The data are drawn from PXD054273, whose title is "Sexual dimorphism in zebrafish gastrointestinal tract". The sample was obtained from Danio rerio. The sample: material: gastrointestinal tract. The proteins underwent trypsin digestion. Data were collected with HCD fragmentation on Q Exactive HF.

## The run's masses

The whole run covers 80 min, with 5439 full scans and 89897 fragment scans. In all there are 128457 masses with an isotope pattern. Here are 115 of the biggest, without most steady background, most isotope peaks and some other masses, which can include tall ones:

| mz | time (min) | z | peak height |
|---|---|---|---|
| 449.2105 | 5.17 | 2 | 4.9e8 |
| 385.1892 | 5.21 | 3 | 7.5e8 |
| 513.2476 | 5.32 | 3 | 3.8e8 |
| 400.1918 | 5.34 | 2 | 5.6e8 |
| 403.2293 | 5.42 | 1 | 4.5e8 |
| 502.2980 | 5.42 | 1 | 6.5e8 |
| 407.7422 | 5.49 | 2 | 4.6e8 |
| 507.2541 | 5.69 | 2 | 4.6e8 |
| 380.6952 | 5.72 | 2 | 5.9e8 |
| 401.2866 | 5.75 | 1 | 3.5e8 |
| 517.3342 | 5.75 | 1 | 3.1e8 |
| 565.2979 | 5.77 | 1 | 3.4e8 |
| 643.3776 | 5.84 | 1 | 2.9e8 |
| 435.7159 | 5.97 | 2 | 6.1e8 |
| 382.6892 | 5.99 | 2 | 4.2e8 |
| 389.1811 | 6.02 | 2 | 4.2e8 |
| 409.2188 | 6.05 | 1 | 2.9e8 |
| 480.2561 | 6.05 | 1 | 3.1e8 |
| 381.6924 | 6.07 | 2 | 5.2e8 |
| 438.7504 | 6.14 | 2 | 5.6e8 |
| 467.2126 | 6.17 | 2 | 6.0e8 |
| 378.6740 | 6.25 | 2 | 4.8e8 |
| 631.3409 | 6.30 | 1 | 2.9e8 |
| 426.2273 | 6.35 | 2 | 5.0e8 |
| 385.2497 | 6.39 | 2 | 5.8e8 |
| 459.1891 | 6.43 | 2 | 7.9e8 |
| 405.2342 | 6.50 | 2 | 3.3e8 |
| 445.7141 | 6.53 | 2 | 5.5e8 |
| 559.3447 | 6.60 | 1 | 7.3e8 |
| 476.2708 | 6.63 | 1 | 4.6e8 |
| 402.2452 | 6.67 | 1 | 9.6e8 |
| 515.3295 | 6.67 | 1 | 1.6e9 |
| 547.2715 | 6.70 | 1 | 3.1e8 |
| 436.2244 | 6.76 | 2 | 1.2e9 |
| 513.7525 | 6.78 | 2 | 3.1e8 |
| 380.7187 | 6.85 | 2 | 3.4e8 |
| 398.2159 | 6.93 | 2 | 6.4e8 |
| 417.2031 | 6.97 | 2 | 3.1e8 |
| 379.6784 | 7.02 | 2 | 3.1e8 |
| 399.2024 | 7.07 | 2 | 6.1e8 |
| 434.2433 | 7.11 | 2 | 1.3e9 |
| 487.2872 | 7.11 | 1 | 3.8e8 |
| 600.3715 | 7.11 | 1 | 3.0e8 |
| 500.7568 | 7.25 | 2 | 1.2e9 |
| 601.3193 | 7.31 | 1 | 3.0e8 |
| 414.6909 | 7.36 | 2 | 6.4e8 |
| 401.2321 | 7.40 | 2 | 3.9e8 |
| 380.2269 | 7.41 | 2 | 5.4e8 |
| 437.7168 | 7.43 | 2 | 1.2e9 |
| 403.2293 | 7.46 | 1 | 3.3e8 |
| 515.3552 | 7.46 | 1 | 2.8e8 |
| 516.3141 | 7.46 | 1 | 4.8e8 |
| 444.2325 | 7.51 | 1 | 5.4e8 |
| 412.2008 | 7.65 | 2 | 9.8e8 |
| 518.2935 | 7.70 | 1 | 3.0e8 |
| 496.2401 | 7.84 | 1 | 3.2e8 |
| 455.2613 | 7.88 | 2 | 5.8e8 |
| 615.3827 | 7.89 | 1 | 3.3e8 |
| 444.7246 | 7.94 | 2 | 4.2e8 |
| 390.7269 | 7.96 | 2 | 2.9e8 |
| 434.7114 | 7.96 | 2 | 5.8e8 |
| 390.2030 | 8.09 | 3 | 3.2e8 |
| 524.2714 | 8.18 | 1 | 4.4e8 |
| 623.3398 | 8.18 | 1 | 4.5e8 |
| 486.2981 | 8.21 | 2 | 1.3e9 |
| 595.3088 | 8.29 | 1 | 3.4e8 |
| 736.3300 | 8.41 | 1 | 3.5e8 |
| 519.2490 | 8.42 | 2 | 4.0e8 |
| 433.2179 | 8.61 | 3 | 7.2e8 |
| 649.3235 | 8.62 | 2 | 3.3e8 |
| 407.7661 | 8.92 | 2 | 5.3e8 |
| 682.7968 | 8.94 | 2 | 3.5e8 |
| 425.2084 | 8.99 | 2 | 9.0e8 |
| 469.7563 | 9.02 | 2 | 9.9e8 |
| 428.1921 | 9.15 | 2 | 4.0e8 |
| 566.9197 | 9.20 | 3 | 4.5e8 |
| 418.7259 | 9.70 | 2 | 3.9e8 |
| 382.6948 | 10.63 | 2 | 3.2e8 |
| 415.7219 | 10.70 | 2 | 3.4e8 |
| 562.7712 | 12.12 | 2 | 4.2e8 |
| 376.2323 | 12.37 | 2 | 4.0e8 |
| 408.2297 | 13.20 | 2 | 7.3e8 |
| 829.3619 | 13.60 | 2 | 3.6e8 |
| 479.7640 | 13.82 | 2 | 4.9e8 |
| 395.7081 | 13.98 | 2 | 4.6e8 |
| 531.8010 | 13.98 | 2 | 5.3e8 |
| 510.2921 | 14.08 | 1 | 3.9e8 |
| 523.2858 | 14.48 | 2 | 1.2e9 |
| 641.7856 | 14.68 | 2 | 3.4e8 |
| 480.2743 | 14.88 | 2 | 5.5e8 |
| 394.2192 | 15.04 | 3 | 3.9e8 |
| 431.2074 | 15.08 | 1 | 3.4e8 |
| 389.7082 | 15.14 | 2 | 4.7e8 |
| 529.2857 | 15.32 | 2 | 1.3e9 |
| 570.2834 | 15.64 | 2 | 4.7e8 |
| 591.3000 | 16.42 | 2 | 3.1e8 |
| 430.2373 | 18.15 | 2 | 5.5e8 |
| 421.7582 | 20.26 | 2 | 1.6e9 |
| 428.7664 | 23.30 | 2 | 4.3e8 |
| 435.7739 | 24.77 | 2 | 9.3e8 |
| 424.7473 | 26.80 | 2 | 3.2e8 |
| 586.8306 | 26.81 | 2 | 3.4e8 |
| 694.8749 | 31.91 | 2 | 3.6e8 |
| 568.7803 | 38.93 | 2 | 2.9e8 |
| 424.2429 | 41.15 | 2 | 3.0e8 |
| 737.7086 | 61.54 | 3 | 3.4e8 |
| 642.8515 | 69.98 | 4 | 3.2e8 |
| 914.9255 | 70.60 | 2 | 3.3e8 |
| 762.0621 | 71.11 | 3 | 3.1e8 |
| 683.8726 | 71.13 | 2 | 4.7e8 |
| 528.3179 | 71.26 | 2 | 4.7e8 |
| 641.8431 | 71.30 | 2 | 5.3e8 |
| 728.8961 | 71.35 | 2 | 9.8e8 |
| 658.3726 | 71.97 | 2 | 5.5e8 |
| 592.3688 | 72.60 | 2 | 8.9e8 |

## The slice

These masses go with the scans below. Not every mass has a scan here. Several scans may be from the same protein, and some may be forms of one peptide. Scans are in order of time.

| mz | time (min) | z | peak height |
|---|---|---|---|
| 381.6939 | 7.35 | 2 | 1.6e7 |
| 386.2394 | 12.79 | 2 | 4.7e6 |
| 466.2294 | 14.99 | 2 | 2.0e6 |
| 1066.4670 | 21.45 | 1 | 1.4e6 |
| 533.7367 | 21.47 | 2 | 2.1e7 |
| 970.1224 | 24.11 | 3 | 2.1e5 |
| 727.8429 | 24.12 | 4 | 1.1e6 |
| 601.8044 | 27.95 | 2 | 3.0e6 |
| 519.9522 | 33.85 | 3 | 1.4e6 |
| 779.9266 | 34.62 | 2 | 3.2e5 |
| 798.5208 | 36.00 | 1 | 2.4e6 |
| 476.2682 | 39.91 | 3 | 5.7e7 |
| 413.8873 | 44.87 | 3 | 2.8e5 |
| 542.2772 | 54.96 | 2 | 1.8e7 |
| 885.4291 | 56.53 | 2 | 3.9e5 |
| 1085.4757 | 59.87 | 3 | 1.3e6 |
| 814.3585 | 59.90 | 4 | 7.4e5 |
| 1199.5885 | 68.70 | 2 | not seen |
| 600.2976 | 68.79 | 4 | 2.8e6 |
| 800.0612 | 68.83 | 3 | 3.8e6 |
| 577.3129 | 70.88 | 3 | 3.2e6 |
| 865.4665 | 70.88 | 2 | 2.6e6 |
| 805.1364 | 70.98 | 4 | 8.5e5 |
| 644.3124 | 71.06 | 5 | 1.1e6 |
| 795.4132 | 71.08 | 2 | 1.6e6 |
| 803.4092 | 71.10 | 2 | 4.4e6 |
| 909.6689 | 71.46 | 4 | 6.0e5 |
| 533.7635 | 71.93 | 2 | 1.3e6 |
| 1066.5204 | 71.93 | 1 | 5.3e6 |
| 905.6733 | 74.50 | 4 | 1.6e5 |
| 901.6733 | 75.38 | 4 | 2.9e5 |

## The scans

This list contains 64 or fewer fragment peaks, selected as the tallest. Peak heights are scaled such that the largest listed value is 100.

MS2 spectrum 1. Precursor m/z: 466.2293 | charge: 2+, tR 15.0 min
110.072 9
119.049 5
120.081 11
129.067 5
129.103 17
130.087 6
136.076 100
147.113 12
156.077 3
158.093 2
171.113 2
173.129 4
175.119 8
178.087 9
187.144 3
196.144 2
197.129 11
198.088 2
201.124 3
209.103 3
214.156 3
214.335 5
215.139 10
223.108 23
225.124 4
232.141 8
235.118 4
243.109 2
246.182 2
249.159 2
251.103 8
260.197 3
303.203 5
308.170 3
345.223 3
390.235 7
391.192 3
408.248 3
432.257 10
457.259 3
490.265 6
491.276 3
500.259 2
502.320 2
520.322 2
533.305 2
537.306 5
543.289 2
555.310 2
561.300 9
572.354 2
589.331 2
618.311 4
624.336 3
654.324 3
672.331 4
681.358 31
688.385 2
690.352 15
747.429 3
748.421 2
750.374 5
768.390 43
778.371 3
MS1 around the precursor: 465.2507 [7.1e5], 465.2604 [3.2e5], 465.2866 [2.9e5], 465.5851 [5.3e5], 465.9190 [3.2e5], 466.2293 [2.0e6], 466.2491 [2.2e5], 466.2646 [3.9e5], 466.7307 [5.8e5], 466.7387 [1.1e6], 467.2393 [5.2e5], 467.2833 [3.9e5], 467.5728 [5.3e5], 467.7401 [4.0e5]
Peak labels:
y1 +K 147.113
y2 +V 246.182
y3 +G 303.203
y4 +S 390.235
y5 +F 537.306
y6 +S 624.336
y7 +G 681.358
y8 +S 768.390
b2 +YS 251.103
y1-18 129.103
y1-17 130.087
y8-18 750.374
a2 223.108
Imm-F 120.081
Imm-Y 136.076
Possible sequences:
1) YSGSFSGVK: near certain, 99%

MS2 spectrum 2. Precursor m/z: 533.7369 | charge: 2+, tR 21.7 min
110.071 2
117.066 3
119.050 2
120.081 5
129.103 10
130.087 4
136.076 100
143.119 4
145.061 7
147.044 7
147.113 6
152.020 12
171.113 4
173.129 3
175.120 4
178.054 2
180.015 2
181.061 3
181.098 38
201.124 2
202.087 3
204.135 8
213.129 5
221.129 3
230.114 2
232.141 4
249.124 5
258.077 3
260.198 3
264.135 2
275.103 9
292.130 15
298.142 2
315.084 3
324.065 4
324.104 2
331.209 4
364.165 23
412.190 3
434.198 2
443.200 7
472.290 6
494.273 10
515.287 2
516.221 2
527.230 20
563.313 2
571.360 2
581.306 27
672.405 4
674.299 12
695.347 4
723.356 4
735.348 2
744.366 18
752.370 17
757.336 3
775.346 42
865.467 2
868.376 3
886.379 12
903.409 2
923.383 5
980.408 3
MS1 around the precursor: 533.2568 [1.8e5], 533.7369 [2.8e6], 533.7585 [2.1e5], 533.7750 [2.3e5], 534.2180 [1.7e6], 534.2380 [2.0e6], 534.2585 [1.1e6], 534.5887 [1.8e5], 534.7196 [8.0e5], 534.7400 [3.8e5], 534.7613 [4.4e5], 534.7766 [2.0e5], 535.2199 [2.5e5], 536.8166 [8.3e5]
Peak labels:
y1 +K 147.113
y2 +G 204.135
y3 +C[+57.0215] 364.165
y4 +Y 527.230
y5 +F 674.299
y6 +T 775.346
y7 +Q 903.409
b2 +YQ 292.130
y1-18 129.103
y1-17 130.087
y6-18 757.336
y7-17 886.379
y7-18^2 443.200
b2-17 275.103
a2 264.135
int. TF-28 221.129
int. QT 230.114
int. TF 249.124
int. YC[+57.0215] 324.104
int. TFY 412.190
Imm-F 120.081
Imm-Y 136.076
Possible sequences:
1) YQTFYC[+57.0215]GK: near certain, 99%
Likely also present: DSIGNSFATR [z=2] - y1 175.120, y4 494.273, y5 581.306, y6 695.347, y7 752.370

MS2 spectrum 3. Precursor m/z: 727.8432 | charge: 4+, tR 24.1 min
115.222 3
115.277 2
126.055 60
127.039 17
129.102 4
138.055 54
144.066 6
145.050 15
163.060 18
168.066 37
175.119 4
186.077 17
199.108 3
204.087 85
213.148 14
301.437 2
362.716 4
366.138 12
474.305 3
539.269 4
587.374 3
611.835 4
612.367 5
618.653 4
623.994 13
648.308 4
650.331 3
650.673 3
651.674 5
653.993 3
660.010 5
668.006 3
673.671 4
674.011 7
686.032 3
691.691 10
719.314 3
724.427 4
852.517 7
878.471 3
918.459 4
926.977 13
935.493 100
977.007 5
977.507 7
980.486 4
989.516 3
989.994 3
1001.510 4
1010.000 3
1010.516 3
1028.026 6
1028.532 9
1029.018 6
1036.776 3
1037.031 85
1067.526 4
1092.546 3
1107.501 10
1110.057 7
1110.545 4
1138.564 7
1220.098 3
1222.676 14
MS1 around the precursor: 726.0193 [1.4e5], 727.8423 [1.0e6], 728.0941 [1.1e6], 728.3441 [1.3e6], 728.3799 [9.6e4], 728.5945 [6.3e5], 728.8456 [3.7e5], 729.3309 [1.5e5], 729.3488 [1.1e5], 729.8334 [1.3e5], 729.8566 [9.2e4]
Peak labels:
y1 +R 175.119
y4 +WLL 587.374
y5 +H 724.427
y5^2 362.716
y6 +K 852.517
y10 1222.676
y10^2 611.835
y15^2 878.471
b6 648.308
HexNAc fragment 138.055
HexNAc fragment 144.066
HexNAc-2H2O 168.066
HexNAc-H2O 186.077
HexNAc 204.087
HexHexNAc 366.138
Y0^3 623.994
Y1^3 691.691
Y0^2 935.493
Y1^2 1037.031
Y1+Fuc^2 1110.057
Y2^2 1138.564
Possible sequences:
1) N[+1038.3751]GSFNKPGTDKHWLLR: very likely, 90%

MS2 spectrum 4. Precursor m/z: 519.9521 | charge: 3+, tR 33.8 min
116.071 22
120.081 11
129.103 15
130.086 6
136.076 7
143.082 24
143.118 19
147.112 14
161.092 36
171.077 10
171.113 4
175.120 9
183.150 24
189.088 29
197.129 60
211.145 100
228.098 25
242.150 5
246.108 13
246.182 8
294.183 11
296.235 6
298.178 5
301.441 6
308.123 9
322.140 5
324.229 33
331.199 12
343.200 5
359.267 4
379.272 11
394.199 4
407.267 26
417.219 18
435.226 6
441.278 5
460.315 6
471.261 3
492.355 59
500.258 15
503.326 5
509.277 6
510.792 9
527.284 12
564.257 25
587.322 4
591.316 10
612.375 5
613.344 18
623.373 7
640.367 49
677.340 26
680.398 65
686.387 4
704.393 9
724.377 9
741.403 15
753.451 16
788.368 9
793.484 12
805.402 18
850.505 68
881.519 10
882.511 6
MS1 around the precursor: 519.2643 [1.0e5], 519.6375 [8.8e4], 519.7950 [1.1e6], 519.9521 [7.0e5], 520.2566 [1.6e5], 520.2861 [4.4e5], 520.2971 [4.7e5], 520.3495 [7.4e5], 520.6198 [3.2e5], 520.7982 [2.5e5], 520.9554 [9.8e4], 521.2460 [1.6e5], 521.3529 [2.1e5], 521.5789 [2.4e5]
Peak labels:
y1 +R 175.120
y3 +NQ 417.219
y4 +M[+15.9949] 564.257
y5 +I 677.340
y6 +Q 805.402
b3 +KVD 343.200
b5 +PS 527.284
b6 +L 640.367
b7 +L 753.451
b8 +Q 881.519
y4-64 500.258
y5-64 613.344
y6-64 741.403
y6-17 788.368
b2-17 211.145
b5-18 509.277
a6 612.375
int. PSL 298.178
Possible sequences:
1) KVDPSLLQIM[+15.9949]NQR: near certain, 99%
Likely also present: STGIGYTLVK [z=2] - y1 147.112, b2 189.088, b3 246.108, y2 246.182, y3 359.267, y4 460.315, y5 623.373, y6 680.398, y7 793.484, y8 850.505

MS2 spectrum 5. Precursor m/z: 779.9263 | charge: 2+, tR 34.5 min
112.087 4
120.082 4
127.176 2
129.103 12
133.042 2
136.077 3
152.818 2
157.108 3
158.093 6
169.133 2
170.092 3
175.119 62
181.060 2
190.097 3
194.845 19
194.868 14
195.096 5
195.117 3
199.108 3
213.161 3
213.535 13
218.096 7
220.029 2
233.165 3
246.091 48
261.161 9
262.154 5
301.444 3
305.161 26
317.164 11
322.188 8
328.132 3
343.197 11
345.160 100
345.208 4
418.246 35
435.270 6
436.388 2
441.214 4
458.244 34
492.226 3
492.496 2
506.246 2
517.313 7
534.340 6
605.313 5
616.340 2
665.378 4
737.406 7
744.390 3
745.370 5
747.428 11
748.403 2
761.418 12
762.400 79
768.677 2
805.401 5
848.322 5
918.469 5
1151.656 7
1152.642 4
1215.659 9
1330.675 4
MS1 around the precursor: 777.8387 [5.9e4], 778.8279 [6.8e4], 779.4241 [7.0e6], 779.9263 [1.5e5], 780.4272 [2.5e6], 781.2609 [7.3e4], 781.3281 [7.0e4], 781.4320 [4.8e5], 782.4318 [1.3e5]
Peak labels:
y1 +R 175.119
y6 805.401
y7 +L 918.469
y10 +PSL 1215.659
y11 +D 1330.675
b3 +KVD 343.197
y1-18 157.108
y1-17 158.093
y10-64 1151.656
p-64^2 747.428
Imm-R-17 112.087
Possible sequences:
1) KVDPSLLQIM[+15.9949]NQR as its M+1 isotope: toss-up, 55%
2) something unlisted: toss-up, 45%

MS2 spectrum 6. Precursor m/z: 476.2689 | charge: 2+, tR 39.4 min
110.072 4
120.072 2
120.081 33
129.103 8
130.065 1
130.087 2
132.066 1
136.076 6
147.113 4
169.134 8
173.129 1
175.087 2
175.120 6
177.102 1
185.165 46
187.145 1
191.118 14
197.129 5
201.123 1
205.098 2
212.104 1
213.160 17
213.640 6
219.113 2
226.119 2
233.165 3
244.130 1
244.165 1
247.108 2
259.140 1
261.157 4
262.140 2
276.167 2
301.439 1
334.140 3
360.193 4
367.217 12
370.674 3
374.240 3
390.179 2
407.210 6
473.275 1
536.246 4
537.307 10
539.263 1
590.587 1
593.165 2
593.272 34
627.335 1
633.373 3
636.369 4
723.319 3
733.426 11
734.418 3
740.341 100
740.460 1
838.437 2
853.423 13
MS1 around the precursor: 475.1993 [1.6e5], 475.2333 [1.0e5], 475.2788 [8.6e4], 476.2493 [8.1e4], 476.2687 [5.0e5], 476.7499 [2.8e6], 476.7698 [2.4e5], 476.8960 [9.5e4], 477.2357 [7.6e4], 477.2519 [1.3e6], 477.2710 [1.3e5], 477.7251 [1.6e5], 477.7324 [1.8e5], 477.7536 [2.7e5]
Peak labels:
y1 +K 147.113
y2 +N 261.157
y3 +L 374.240
y4 +Y 537.307
y5 +V 636.369
y6 +P 733.426
y6^2 367.217
b2 +AF 219.113
y1-18 129.103
y1-17 130.087
y2-17 244.130
a2 191.118
int. PVY 360.193
int. PVYL 473.275
Imm-F 120.081
Imm-Y 136.076
Possible sequences:
1) AFPVYLNK: near certain, 99%

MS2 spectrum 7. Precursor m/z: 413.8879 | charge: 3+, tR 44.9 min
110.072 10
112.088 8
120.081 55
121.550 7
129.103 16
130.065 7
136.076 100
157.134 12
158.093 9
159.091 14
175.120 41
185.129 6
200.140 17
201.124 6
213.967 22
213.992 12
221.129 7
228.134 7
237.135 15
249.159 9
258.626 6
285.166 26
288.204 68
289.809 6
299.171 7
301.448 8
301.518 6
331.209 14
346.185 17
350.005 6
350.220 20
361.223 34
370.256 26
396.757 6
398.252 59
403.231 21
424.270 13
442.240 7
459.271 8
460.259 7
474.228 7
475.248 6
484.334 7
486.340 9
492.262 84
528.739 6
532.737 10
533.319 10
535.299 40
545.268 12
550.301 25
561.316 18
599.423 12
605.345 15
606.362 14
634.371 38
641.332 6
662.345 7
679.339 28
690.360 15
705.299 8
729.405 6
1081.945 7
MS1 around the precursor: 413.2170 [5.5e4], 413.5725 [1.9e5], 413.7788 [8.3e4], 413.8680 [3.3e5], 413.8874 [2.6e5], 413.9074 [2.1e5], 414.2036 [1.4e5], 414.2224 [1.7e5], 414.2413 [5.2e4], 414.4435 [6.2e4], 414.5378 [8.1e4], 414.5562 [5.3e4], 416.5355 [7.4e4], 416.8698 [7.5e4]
Peak labels:
y1 +R 175.120
y2 +I 288.204
y3 +D 403.231
y4 +F 550.301
y5 +E 679.339
b2 +RQ 285.166
b3 +L 398.252
b4 +Y 561.316
b5 +E 690.360
y1-17 158.093
a3 370.256
a4 533.319
Imm-R-17 112.088
Imm-F 120.081
Imm-Y 136.076
Possible sequences:
1) RQLYEFDIR: near certain, 99%
Likely also present: VHIGQVIMSVR [z=3] - b2 237.135, b3 350.220, y3 361.223, y4 492.262, b5 535.299, y5 605.345, b6 634.371

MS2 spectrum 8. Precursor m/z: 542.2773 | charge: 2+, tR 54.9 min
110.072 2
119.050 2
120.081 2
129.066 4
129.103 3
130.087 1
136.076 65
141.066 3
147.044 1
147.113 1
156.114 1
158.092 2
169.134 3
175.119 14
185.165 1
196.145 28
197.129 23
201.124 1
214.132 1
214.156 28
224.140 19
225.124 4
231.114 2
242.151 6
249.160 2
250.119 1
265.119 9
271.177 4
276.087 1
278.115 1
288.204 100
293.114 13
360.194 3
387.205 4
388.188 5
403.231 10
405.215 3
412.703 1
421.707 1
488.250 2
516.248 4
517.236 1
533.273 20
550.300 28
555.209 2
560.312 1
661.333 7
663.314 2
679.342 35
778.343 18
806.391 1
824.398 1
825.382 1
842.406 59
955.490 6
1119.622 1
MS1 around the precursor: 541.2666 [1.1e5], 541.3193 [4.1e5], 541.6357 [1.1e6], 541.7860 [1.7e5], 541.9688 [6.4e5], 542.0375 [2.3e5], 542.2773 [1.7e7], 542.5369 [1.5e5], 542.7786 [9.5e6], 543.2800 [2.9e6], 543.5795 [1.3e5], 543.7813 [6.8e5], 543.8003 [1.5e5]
Relative to scan 7, the neutral mass is about 156.10 Da lighter. Recurring here: scan 7's y1, y2, y3, y4 and y5. Moved by the same mass: that scan's b3 to 242.151 (b2 here), b4 to 405.215 (b3 here).
Peak labels:
y1 +R 175.119
y2 +I 288.204
y3 +D 403.231
y4 +F 550.300
y5 +E 679.342
y6 +Y 842.406
y6^2 421.707
y7 +L 955.490
b2 +QL 242.151
b3 +Y 405.215
y1-17 158.092
y2-17 271.177
y5-18 661.333
y6-18 824.398
y6-17 825.382
y6-18^2 412.703
b2-18 224.140
b2-17 225.124
b3-18 387.205
b3-17 388.188
b4-18 516.248
b5-18 663.314
b6-18 778.343
a2 214.156
p-18^2 533.273
int. YE-28 265.119
int. YE 293.114
int. YEFD 555.209
Imm-F 120.081
Imm-Y 136.076
Possible sequences:
1) QLYEFDIR: near certain, 99%

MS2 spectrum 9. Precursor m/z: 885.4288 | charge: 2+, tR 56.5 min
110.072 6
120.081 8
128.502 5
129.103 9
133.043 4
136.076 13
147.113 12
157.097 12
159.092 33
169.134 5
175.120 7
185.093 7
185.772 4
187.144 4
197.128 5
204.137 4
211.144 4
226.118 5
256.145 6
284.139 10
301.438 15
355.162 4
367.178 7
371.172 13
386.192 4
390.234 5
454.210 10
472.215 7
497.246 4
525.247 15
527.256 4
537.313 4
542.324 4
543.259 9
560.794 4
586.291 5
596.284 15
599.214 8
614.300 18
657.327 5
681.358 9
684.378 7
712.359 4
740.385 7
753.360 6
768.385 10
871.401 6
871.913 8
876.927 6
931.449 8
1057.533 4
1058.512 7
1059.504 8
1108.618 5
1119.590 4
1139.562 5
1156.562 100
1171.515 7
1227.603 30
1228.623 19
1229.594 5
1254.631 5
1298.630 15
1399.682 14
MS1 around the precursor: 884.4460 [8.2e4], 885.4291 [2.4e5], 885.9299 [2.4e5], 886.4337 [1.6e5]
Relative to scan 1, the neutral mass is about 838.40 Da heavier. Recurring here: that scan's y1, y4, y5, y7 and y8.
Peak labels:
y1 +K 147.113
y4 +SGV 390.234
y5 +F 537.313
y7 +GS 681.358
y8 +S 768.385
y9 +Y 931.449
y10 +Q 1059.504
y11 +P 1156.562
y12 +A 1227.603
y13 +A 1298.630
y14 +T 1399.682
b2 +SP 185.093
b3 +W 371.172
b4 +T 472.215
b5 +A 543.259
b6 +A 614.300
y1-18 129.103
b4-18 454.210
b5-18 525.247
b6-18 596.284
a2 157.097
p-17^2 876.927
int. PQ 226.118
int. PW-28 256.145
int. PW 284.139
Imm-F 120.081
Imm-Y 136.076
Imm-W 159.092
Possible sequences:
1) SPWTAAPQYSGSFSGVK: near certain, 99%

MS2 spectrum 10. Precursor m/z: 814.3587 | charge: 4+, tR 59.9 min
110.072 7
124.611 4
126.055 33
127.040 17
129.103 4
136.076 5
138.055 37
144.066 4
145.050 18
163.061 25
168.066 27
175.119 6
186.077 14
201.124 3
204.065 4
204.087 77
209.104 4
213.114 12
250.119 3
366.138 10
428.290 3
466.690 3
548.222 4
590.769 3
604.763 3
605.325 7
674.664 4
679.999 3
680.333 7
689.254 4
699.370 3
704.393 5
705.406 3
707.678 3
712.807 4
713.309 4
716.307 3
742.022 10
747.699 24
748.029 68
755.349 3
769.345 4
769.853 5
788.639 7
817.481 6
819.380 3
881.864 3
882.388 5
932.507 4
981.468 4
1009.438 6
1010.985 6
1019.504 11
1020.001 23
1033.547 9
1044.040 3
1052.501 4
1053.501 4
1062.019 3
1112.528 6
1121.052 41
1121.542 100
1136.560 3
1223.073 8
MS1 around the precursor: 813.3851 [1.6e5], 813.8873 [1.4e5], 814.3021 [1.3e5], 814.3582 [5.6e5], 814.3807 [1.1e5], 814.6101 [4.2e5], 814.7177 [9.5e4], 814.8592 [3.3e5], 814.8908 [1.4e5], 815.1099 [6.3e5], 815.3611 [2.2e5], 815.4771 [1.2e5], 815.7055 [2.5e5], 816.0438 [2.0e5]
Peak labels:
y1 +R 175.119
b6 689.254
b8^2 +KD 466.690
b9^2 +Y 548.222
b10^2 +L 604.763
b12^2 +TD 712.807
b13^2 +L 769.345
HexNAc fragment 138.055
HexNAc fragment 144.066
HexNAc-2H2O 168.066
HexNAc-H2O 186.077
HexNAc 204.087
HexHexNAc 366.138
Y0^3 679.999
Y1^3 747.699
Y0^2 1019.504
Y1^2 1121.052
Imm-H 110.072
Imm-Y 136.076
Y0^3+i 680.333
b12^2+i 713.309
b13^2+i 769.853
Y0^2+i 1020.001
Possible sequences:
1) HGDSYEKDYLTDLVLN[+1216.4229]R: very likely, 90%

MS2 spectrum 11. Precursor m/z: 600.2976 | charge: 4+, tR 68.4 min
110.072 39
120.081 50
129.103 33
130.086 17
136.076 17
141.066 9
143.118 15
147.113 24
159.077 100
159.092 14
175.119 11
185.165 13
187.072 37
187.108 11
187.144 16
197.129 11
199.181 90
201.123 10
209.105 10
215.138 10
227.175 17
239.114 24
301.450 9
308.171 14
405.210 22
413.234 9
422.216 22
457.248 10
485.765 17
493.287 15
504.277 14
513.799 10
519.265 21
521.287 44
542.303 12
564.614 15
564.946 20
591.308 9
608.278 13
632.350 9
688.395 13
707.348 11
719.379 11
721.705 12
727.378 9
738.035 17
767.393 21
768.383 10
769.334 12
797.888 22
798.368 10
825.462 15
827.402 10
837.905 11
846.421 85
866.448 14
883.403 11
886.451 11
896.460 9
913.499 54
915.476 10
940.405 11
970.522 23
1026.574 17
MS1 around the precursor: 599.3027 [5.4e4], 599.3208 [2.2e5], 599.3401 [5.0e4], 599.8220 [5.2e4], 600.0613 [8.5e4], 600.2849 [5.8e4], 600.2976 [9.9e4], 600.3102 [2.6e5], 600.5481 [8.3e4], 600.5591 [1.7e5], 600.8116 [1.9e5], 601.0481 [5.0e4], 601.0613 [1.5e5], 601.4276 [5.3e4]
Peak labels:
y1 +K 147.113
y4 +GNS 405.210
y5 +V 504.277
y7 +AL 688.395
y8 +H 825.462
y8^2 413.234
y14^2 797.888
y15^2 +P 846.421
y15^3 564.614
y21^3 738.035
b2 +DA 187.072
b7 608.278
b8 +V 707.348
y1-18 129.103
y1-17 130.086
y15-17^2 837.905
a2 159.077
int. VAH 308.171
Imm-H 110.072
Imm-W 159.092
y15^3+i 564.946
Possible sequences:
1) DAGGVAHVPPGWDQWHALVGNSK: very likely, 90%

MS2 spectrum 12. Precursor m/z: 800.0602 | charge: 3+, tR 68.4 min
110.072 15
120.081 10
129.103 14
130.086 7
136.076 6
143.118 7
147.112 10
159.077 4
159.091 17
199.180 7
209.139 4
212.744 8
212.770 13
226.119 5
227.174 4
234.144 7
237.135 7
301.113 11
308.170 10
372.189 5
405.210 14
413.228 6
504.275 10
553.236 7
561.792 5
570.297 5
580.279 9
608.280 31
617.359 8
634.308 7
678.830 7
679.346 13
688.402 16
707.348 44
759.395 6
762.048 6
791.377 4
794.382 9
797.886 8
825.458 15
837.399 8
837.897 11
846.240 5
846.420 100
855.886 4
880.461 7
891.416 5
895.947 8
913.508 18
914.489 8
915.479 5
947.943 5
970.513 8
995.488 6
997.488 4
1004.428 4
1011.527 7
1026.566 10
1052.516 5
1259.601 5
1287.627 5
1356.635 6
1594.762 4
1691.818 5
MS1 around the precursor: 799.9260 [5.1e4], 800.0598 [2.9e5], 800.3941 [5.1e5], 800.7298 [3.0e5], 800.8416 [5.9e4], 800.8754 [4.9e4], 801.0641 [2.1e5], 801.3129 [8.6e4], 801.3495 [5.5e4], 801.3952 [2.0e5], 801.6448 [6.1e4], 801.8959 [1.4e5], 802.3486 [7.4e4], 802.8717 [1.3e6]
The same neutral mass as scan 11, at another charge and at about the same time. The peaks in common include that scan's y1, y4, y5, y7, y8, y8^2, y14^2 and y15^2.
Peak labels:
y1 +K 147.112
y2 +S 234.144
y4 +GN 405.210
y5 +V 504.275
y6 +L 617.359
y7 +A 688.402
y8 +H 825.458
y8^2 413.228
y9 +W 1011.527
y10^2 +Q 570.297
y14 1594.762
y14^2 797.886
y15 +P 1691.818
y15^2 846.420
y16^2 +V 895.947
b4 301.113
b7 +VAH 608.280
b8 +V 707.348
b13 1259.601
b16^2 +QWH 855.886
b17^2 +A 891.416
b18^2 +L 947.943
b19^2 +V 997.488
y1-18 129.103
y1-17 130.086
y10-17^2 561.792
y15-18^2 837.399
y15-17^2 837.897
a2 159.077
a7 580.279
a8 679.346
p-17^3 794.382
int. HV-28 209.139
int. HV 237.135
int. VAH 308.170
int. PPGWD 553.236
Imm-H 110.072
Imm-W 159.091
Possible sequences:
1) DAGGVAHVPPGWDQWHALVGNSK: near certain, 99%

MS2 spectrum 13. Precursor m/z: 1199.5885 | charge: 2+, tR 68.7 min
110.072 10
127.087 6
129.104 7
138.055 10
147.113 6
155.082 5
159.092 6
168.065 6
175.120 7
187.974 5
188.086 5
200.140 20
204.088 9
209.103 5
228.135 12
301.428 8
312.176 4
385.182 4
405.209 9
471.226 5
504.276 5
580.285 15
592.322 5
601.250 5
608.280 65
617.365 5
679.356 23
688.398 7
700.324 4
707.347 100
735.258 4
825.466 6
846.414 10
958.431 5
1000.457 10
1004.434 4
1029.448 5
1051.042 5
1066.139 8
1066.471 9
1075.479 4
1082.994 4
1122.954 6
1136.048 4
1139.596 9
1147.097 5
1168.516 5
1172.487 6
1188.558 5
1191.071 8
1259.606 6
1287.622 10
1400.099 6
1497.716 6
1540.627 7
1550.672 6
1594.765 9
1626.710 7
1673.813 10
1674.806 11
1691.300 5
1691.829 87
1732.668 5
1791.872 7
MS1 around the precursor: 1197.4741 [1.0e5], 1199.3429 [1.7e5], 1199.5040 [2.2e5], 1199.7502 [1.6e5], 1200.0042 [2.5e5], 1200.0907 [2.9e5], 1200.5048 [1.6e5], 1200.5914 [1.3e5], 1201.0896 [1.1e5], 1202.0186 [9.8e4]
Same neutral mass as scan 11, at another charge and at about the same time. Recurring here: that scan's b7, b8, y1, y4, y5, y7, y8 and y15^2.
Peak labels:
y1 +K 147.113
y4 +GNS 405.209
y5 +V 504.276
y6 +L 617.365
y7 +A 688.398
y8 +H 825.466
y10 +QW 1139.596
y13 +GWD 1497.716
y14 +P 1594.765
y15 +P 1691.829
y15^2 846.414
b6 471.226
b7 +H 608.280
b8 +V 707.347
y1-18 129.104
y15-18 1673.813
y15-17 1674.806
a7 580.285
a8 679.356
p-17^2 1191.071
int. PG-28 127.087
int. PG 155.082
int. AH 209.103
int. GVA 228.135
Imm-H 110.072
Imm-W 159.092
Possible sequences:
1) DAGGVAHVPPGWDQWHALVGNSK: near certain, 99%

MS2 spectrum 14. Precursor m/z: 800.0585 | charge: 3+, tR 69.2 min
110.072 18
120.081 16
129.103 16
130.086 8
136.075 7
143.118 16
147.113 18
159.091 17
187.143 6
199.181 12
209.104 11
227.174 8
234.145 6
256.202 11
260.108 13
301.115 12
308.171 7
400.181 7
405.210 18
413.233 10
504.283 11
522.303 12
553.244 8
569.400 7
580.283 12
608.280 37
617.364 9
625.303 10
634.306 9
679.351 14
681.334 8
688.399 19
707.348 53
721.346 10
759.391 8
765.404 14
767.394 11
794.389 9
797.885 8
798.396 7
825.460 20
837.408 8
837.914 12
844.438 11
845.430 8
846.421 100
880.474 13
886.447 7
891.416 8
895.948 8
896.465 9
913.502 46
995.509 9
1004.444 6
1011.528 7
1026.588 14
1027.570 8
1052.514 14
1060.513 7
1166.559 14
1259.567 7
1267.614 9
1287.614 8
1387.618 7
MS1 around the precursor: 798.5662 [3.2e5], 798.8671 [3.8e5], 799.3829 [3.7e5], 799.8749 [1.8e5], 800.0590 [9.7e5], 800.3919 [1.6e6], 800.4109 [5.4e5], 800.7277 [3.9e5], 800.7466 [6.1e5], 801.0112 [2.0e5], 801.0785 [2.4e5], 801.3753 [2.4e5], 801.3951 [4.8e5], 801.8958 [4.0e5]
The same precursor as scan 12. Shared peaks include scan 12's y6, y7, y8, y8^2, y9, y14^2, y15^2 and y16^2.
Peak labels:
y1 +K 147.113
y2 +S 234.145
y4 +GN 405.210
y5 +V 504.283
y6 +L 617.364
y7 +A 688.399
y8 +H 825.460
y8^2 413.233
y9 +W 1011.528
y14^2 797.885
y15^2 +P 846.421
y16^2 +V 895.948
b4 301.115
b5 +V 400.181
b7 +AH 608.280
b8 +V 707.348
b13 1259.567
b14 +Q 1387.618
b17^2 +WHA 891.416
y1-18 129.103
y1-17 130.086
y15-18^2 837.408
y15-17^2 837.914
a7 580.283
a8 679.351
p-17^3 794.389
int. AH 209.104
int. VAH 308.171
int. PPGWD 553.244
Imm-H 110.072
Imm-W 159.091
Possible sequences:
1) DAGGVAHVPPGWDQWHALVGNSK: near certain, 99%

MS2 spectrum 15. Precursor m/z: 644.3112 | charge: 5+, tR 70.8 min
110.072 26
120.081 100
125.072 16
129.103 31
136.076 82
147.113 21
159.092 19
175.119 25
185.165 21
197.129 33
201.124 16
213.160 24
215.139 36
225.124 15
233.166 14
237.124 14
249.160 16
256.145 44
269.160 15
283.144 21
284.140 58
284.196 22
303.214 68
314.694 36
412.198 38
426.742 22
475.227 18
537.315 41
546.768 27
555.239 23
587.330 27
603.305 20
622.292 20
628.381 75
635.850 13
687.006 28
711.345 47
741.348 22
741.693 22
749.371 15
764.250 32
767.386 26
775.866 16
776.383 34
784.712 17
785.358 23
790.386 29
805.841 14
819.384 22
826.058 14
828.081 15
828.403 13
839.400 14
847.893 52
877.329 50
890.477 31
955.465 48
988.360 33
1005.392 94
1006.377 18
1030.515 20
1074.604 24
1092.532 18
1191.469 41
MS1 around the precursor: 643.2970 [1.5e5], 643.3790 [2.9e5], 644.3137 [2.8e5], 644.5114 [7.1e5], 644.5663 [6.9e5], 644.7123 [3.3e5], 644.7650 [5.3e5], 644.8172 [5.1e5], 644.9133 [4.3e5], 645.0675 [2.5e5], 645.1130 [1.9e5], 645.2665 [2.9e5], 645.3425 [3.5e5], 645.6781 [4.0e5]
Peak labels:
y1 +R 175.119
y2 +K 303.214
y5 +PID 628.381
y5^2 314.694
y18^3 687.006
y20^3 +FY 790.386
y21^3 +I 828.081
b2-18 225.124
b5-18 555.239
a2 215.139
Imm-H 110.072
Imm-F 120.081
Imm-Y 136.076
Possible sequences:
1) ELDNTYIFYTSDHGYHTGQFSLPIDKR: very likely, 90%
Likely also present: VSWHLSGLGSETDIHGLYFEGNR [z=4] - y4 475.227, y5 622.292, b7 767.386, y6 785.358, y8 955.465, y9 1092.532

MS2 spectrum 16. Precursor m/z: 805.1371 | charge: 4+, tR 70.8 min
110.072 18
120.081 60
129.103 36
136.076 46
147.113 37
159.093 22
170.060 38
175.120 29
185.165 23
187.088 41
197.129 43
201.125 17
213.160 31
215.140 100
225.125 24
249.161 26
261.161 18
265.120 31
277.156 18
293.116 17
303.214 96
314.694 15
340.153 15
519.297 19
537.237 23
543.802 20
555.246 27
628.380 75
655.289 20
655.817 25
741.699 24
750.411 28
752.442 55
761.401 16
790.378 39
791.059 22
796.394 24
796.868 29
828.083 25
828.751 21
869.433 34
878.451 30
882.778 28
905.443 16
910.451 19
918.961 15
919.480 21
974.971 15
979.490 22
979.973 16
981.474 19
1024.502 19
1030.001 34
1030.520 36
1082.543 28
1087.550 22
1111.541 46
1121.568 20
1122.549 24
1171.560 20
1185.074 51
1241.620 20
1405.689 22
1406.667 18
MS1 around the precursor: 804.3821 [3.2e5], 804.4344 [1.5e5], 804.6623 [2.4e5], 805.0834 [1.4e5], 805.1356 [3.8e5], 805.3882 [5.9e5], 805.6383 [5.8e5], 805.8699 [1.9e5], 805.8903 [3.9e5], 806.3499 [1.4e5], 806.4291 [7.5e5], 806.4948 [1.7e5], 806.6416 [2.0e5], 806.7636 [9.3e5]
The same neutral mass as scan 15, at another charge and at about the same time. Shared peaks include scan 15's y1, y2, y5, y5^2, y20^3 and y21^3.
Peak labels:
y1 +R 175.120
y2 +K 303.214
y5 +PID 628.380
y5^2 314.694
y15^2 878.451
y17^2 +SD 979.490
y18^2 +T 1030.001
y19^2 +Y 1111.541
y20^2 +F 1185.074
y20^3 790.378
y21^2 +I 1241.620
y21^3 828.083
y9-17^2 543.802
y15-18^2 869.433
b2-18 225.125
b3-18 340.153
b5-18 555.246
a2 215.140
int. SL 201.125
int. YI-28 249.161
int. IF 261.161
int. TY 265.120
int. YI 277.156
Imm-H 110.072
Imm-F 120.081
Imm-Y 136.076
Possible sequences:
1) ELDNTYIFYTSDHGYHTGQFSLPIDKR: very likely, 90%

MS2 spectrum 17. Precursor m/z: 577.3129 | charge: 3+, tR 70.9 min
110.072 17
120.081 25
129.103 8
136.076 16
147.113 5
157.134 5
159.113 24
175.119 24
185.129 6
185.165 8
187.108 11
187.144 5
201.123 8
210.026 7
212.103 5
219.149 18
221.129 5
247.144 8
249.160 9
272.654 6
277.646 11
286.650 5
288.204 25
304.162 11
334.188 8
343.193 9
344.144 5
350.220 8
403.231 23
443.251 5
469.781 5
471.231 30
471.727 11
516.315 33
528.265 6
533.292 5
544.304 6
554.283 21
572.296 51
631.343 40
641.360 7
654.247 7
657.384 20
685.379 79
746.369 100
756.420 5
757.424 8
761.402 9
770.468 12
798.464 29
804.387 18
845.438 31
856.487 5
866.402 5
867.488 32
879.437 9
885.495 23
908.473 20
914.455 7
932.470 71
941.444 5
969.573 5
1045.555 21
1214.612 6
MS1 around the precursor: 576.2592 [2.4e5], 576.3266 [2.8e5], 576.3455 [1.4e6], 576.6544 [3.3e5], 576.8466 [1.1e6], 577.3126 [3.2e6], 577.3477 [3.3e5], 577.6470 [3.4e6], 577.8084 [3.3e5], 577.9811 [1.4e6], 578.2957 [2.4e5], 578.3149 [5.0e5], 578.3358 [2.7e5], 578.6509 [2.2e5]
Peak labels:
y1 +R 175.119
y2 +E 304.162
y3 +V 403.231
y4 +L 516.315
y5 +D 631.343
y6 +D 746.369
y7 +V 845.438
y8 +S 932.470
y9 +L 1045.555
b4 572.296
b4^2 286.650
b5 +L 685.379
b6 +L 798.464
b7 +S 885.495
b7^2 443.251
b10 +VDD 1214.612
y8-18 914.455
b4-18 554.283
b4-18^2 277.646
b5-18^2 334.188
b7-18 867.488
a4 544.304
a5 657.384
a6 770.468
int. SV-28 159.113
int. SV 187.108
int. LS 201.123
int. DDL 344.144
Possible sequences:
1) RWQTLLSVDDLVER: near certain, 99%

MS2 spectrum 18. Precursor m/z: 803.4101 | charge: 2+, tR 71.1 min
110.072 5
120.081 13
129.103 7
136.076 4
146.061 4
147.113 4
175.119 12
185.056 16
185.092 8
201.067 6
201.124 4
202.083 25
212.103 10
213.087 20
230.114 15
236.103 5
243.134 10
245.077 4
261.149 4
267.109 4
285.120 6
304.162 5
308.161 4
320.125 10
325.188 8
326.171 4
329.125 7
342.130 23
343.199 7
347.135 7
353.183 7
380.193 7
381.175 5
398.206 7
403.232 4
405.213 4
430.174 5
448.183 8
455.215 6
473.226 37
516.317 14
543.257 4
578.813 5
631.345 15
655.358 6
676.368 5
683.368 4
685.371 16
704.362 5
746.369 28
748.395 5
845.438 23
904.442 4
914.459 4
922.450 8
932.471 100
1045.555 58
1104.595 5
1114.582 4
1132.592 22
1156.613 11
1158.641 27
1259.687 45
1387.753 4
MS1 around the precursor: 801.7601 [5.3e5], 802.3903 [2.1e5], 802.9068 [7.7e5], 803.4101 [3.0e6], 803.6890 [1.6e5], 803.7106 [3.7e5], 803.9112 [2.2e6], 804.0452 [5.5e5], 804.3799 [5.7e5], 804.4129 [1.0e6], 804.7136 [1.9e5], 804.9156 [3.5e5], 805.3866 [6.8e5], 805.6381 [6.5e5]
Against scan 17, this peptide measures about 124.11 Da lighter. The peaks in common include that scan's y2, y3, y4, y5, y6, y7, y8 and y9. Shifted by that mass: that scan's b4 to 448.183 (b3 here).
Peak labels:
y1 +R 175.119
y2 +E 304.162
y3 +V 403.232
y4 +L 516.317
y5 +D 631.345
y6 +D 746.369
y7 +V 845.438
y8 +S 932.471
y9 +L 1045.555
y10 +L 1158.641
y11 +T 1259.687
y12 +Q 1387.753
b2 +W[+31.9898]Q 347.135
b3 +T 448.183
y8-18 914.459
y12-18^2 685.371
b2-18 329.125
b3-18 430.174
b4-18 543.257
int. LS 201.124
int. QT-18 212.103
int. QT 230.114
int. QTL-18 325.188
int. QTL 343.199
Possible sequences:
1) W[+31.9898]QTLLSVDDLVER: very likely, 90%

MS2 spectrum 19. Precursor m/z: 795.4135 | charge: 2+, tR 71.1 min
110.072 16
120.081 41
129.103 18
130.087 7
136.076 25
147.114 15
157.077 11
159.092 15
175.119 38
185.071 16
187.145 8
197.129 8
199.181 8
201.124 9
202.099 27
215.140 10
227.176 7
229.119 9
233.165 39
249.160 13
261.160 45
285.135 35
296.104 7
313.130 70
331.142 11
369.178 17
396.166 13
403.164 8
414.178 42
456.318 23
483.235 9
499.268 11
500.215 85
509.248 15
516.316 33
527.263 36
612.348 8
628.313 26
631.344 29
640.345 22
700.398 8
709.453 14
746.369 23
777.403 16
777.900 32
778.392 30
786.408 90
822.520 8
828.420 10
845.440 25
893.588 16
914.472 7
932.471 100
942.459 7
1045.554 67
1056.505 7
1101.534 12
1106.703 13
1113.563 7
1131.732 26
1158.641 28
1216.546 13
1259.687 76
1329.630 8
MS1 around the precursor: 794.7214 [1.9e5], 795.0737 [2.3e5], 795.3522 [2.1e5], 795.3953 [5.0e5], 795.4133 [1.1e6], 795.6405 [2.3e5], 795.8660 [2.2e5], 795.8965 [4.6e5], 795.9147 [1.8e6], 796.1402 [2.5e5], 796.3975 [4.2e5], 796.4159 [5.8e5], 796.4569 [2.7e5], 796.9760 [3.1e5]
Against scan 18, this peptide measures about 15.99 Da lighter. Recurring here: scan 18's y4, y5, y6, y7, y8, y9, y10 and y11. Shifted by that mass: scan 18's b2 to 331.142.
Peak labels:
y1 +R 175.119
y4 +LVE 516.316
y5 +D 631.344
y6 +D 746.369
y7 +V 845.440
y8 +S 932.471
y9 +L 1045.554
y10 +L 1158.641
y11 +T 1259.687
b2 +W[+15.9949]Q 331.142
y7-17 828.420
b2-18 313.130
b3-18 414.178
b4-18 527.263
b5-18 640.345
b8-17 942.459
b9-18 1056.505
p-18^2 786.408
int. TL-28 187.145
int. TL-18 197.129
int. LL-28 199.181
int. LS 201.124
int. TL 215.140
int. LL 227.176
int. DL 229.119
Imm-W 159.092
Possible sequences:
1) W[+15.9949]QTLLSVDDLVER: likely, 65%
2) QW[+15.9949]TLLSVDDLVER: long shot, 10%
3) something unlisted: long shot, 25%
Two adjacent residues could be the other way round.

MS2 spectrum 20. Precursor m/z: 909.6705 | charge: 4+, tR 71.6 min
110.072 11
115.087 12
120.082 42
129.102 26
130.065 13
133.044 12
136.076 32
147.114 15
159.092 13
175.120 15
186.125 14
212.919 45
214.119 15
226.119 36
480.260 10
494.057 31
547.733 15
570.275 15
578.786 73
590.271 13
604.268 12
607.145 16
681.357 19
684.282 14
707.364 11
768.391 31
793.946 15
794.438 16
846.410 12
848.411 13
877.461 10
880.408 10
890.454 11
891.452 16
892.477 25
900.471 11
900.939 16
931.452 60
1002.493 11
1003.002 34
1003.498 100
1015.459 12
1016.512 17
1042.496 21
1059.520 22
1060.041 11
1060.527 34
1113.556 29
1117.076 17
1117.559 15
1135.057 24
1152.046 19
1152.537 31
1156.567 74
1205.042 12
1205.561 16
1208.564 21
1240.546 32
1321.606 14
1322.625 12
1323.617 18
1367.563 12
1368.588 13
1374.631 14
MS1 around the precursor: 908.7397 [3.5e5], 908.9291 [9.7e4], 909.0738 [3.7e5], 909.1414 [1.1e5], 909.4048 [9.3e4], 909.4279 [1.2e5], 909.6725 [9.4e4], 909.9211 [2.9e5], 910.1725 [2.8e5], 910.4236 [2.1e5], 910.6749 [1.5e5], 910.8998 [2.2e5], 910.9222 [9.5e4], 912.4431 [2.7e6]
Compared with scan 9, this peptide measures about 1865.81 Da heavier. Shared peaks include that scan's y1, y7, y8, y9, y10 and y11.
Peak labels:
y1 +K 147.114
y7 681.357
y8 +S 768.391
y9 +Y 931.452
y10 +Q 1059.520
y11 +P 1156.567
y11^2 578.786
y19^2 1002.493
y22^2 +PPA 1135.057
b9^2 547.733
b10^2 +L 604.268
b11 +C[+57.0215] 1367.563
b11^2 684.282
b21^2 1205.042
b22^2 +A 1240.546
y1-18 129.102
y10-17 1042.496
y11-17^2 570.275
Imm-H 110.072
Imm-F 120.082
Imm-C(cam) 133.044
Imm-Y 136.076
Imm-W 159.092
Possible sequences:
1) SPSHPFFM[+15.9949]M[+15.9949]LC[+57.0215]PPAPHSPWTAAPQYSGSFSGVK: very likely, 90%

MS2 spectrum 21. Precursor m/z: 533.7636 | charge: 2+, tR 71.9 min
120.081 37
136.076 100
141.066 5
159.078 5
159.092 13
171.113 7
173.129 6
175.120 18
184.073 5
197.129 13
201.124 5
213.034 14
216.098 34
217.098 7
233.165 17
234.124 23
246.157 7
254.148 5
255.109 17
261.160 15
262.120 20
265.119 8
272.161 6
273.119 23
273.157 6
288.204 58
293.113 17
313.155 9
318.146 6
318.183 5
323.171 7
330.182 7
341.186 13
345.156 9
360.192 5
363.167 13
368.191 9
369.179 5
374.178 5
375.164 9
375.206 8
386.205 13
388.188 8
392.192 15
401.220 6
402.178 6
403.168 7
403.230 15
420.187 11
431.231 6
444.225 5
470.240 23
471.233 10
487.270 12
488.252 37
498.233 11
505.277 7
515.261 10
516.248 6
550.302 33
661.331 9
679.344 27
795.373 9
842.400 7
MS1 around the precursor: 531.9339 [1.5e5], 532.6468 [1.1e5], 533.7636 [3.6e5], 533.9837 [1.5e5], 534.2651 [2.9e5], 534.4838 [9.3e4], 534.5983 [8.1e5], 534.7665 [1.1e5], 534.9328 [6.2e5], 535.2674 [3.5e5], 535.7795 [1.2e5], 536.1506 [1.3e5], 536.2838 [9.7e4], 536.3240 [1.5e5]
Compared with scan 8, the neutral mass is about 17.03 Da lighter. Shared peaks include that scan's y1, y2, y3, y4, y5 and y6. Moved by the same mass: that scan's b3 to 388.188.
Peak labels:
y1 +R 175.120
y2 +I 288.204
y3 +D 403.230
y4 +F 550.302
y5 +E 679.344
y6 +Y 842.400
b3 +[-17.0265]-QLY 388.188
y3-17 386.205
y5-18 661.331
a2 197.129
a3 360.192
Imm-F 120.081
Imm-Y 136.076
Possible sequences:
1) [-17.0265]-QLYEFDIR: near certain, 99%

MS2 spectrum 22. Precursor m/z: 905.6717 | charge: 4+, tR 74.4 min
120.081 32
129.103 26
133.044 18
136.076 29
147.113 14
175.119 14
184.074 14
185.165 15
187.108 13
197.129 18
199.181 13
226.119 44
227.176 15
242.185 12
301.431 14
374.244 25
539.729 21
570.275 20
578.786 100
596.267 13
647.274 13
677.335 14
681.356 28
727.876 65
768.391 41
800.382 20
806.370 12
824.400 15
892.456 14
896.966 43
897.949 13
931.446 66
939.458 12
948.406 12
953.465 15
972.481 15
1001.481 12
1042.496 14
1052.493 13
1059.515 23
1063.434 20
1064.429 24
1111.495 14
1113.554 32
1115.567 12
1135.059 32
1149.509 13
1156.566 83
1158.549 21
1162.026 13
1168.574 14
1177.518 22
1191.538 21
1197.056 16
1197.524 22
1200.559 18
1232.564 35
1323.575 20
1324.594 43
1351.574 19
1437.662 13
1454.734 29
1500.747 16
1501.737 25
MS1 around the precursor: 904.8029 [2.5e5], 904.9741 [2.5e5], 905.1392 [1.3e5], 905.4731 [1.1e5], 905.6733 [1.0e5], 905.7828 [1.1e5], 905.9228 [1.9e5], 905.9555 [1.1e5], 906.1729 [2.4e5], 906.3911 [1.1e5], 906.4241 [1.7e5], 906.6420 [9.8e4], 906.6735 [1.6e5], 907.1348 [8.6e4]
Peak labels:
y1 +K 147.113
y7 681.356
y8 +S 768.391
y9 +Y 931.446
y10 +Q 1059.515
y11 +P 1156.566
y11^2 578.786
y22^2 1135.059
b7 800.382
b9^2 +MM[+15.9949] 539.729
b10 +L 1191.538
b10^2 596.267
b11 +C[+57.0215] 1351.574
b21^2 1197.056
b22^2 +A 1232.564
y1-18 129.103
y4-17^2 187.108
y10-17 1042.496
y11-17^2 570.275
a11 1323.575
int. PQ 226.119
Imm-F 120.081
Imm-C(cam) 133.044
Imm-Y 136.076
Possible sequences:
1) SPSHPFFMM[+15.9949]LC[+57.0215]PPAPHSPWTAAPQYSGSFSGVK: toss-up, 45%
2) SPSHPFFM[+15.9949]MLC[+57.0215]PPAPHSPWTAAPQYSGSFSGVK: toss-up, 45%
Same sequence; the site is what is uncertain.

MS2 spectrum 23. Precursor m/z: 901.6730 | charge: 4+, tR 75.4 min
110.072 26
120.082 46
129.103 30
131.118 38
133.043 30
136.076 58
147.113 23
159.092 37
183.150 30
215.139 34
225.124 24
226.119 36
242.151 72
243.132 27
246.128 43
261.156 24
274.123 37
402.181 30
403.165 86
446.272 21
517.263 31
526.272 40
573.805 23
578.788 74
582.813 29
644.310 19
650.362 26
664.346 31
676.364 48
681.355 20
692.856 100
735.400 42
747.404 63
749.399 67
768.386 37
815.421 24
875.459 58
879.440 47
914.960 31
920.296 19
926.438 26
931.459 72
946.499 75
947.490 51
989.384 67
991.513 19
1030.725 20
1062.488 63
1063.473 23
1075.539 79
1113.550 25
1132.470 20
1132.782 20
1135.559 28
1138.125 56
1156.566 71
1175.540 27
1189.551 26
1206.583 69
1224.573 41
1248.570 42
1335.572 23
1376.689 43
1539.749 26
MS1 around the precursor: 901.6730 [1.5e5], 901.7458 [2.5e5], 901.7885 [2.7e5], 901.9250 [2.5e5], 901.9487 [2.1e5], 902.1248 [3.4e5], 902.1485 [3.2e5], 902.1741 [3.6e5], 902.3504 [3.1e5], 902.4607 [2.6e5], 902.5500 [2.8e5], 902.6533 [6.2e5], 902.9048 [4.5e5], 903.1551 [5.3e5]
Compared with scan 20, this peptide measures about 31.99 Da lighter. Recurring here: that scan's y1, y7, y8, y9, y11 and y11^2. Shifted by that mass, divided by the ion's charge: that scan's b11 to 1335.572, b22^2 to 1224.573.
Peak labels:
y1 +K 147.113
y7 681.355
y8 +S 768.386
y9 +Y 931.459
y11 +PQ 1156.566
y11^2 578.788
b10 1175.540
b11 +C[+57.0215] 1335.572
b22^2 1224.573
y1-18 129.103
Imm-H 110.072
Imm-F 120.082
Imm-C(cam) 133.043
Imm-Y 136.076
Imm-W 159.092
Possible sequences:
1) SPSHPFFMMLC[+57.0215]PPAPHSPWTAAPQYSGSFSGVK: toss-up, 60%
2) something unlisted: toss-up, 40%
Likely also present: ISVHYNIHSLYGLMEAQATESALR [z=3] - y4 446.272, y6 676.364, y7 747.404, y8 875.459, y9 946.499, y10 1075.539, y11 1206.583, y13 1376.689, y14 1539.749

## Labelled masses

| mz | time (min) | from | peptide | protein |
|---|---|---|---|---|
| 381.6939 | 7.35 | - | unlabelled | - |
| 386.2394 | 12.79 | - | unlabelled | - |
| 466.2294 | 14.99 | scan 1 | YSGSFSGVK | gnsb |
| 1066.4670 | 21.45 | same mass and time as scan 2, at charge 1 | YQTFYC[+57.0215]GK | gnsb |
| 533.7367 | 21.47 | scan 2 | YQTFYC[+57.0215]GK | gnsb |
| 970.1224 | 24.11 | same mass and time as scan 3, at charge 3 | N[+1038.3751]GSFNKPGTDKHWLLR | gnsb |
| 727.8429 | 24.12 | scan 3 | N[+1038.3751]GSFNKPGTDKHWLLR | gnsb |
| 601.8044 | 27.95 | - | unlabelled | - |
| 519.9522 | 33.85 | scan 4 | KVDPSLLQIM[+15.9949]NQR | gnsb |
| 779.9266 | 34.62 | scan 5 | KVDPSLLQIM[+15.9949]NQR as its M+1 isotope (uncertain) | gnsb, if the peptide is right |
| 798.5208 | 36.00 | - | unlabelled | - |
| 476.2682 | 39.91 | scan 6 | AFPVYLNK | gnsb |
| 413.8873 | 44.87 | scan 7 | RQLYEFDIR | gnsb |
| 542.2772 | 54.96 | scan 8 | QLYEFDIR | gnsb |
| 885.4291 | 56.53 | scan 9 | SPWTAAPQYSGSFSGVK | gnsb |
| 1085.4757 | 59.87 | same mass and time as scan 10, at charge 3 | HGDSYEKDYLTDLVLN[+1216.4229]R | gnsb |
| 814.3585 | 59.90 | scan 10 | HGDSYEKDYLTDLVLN[+1216.4229]R | gnsb |
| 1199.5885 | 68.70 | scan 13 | DAGGVAHVPPGWDQWHALVGNSK | gnsb |
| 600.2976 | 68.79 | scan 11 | DAGGVAHVPPGWDQWHALVGNSK | gnsb |
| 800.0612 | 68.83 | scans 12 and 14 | DAGGVAHVPPGWDQWHALVGNSK | gnsb |
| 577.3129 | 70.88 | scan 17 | RWQTLLSVDDLVER | gnsb |
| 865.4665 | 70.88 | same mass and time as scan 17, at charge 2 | RWQTLLSVDDLVER | gnsb |
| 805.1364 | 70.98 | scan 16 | ELDNTYIFYTSDHGYHTGQFSLPIDKR | gnsb |
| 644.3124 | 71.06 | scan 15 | ELDNTYIFYTSDHGYHTGQFSLPIDKR | gnsb |
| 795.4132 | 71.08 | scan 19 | W[+15.9949]QTLLSVDDLVER (uncertain) | gnsb, if the peptide is right |
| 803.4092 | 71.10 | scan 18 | W[+31.9898]QTLLSVDDLVER | gnsb |
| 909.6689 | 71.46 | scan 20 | SPSHPFFM[+15.9949]M[+15.9949]LC[+57.0215]PPAPHSPWTAAPQYSGSFSGVK | gnsb |
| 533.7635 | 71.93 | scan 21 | [-17.0265]-QLYEFDIR | gnsb |
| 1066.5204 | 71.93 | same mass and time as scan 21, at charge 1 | [-17.0265]-QLYEFDIR | gnsb |
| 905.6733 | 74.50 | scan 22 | SPSHPFFMM[+15.9949]LC[+57.0215]PPAPHSPWTAAPQYSGSFSGVK (site uncertain) | gnsb |
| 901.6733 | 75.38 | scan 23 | SPSHPFFMMLC[+57.0215]PPAPHSPWTAAPQYSGSFSGVK (uncertain) | gnsb, if the peptide is right |

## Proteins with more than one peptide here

- Scans 1, 2, 3, 4, 6, 7, 8, 9, 10, 11, 12, 13, 14, 15, 16, 17, 18, 20, 21 and 22: 14 peptides of N-acetylglucosamine-6-sulfatase (gnsb, A0A0R4IMG2). These scans cover residues 117-124, 127-134, 143-165, 180-196, 205-237, 241-256, 277-290, 300-334 and 479-491 of its 507 residues. Scans 5, 19 and 23 may belong here too.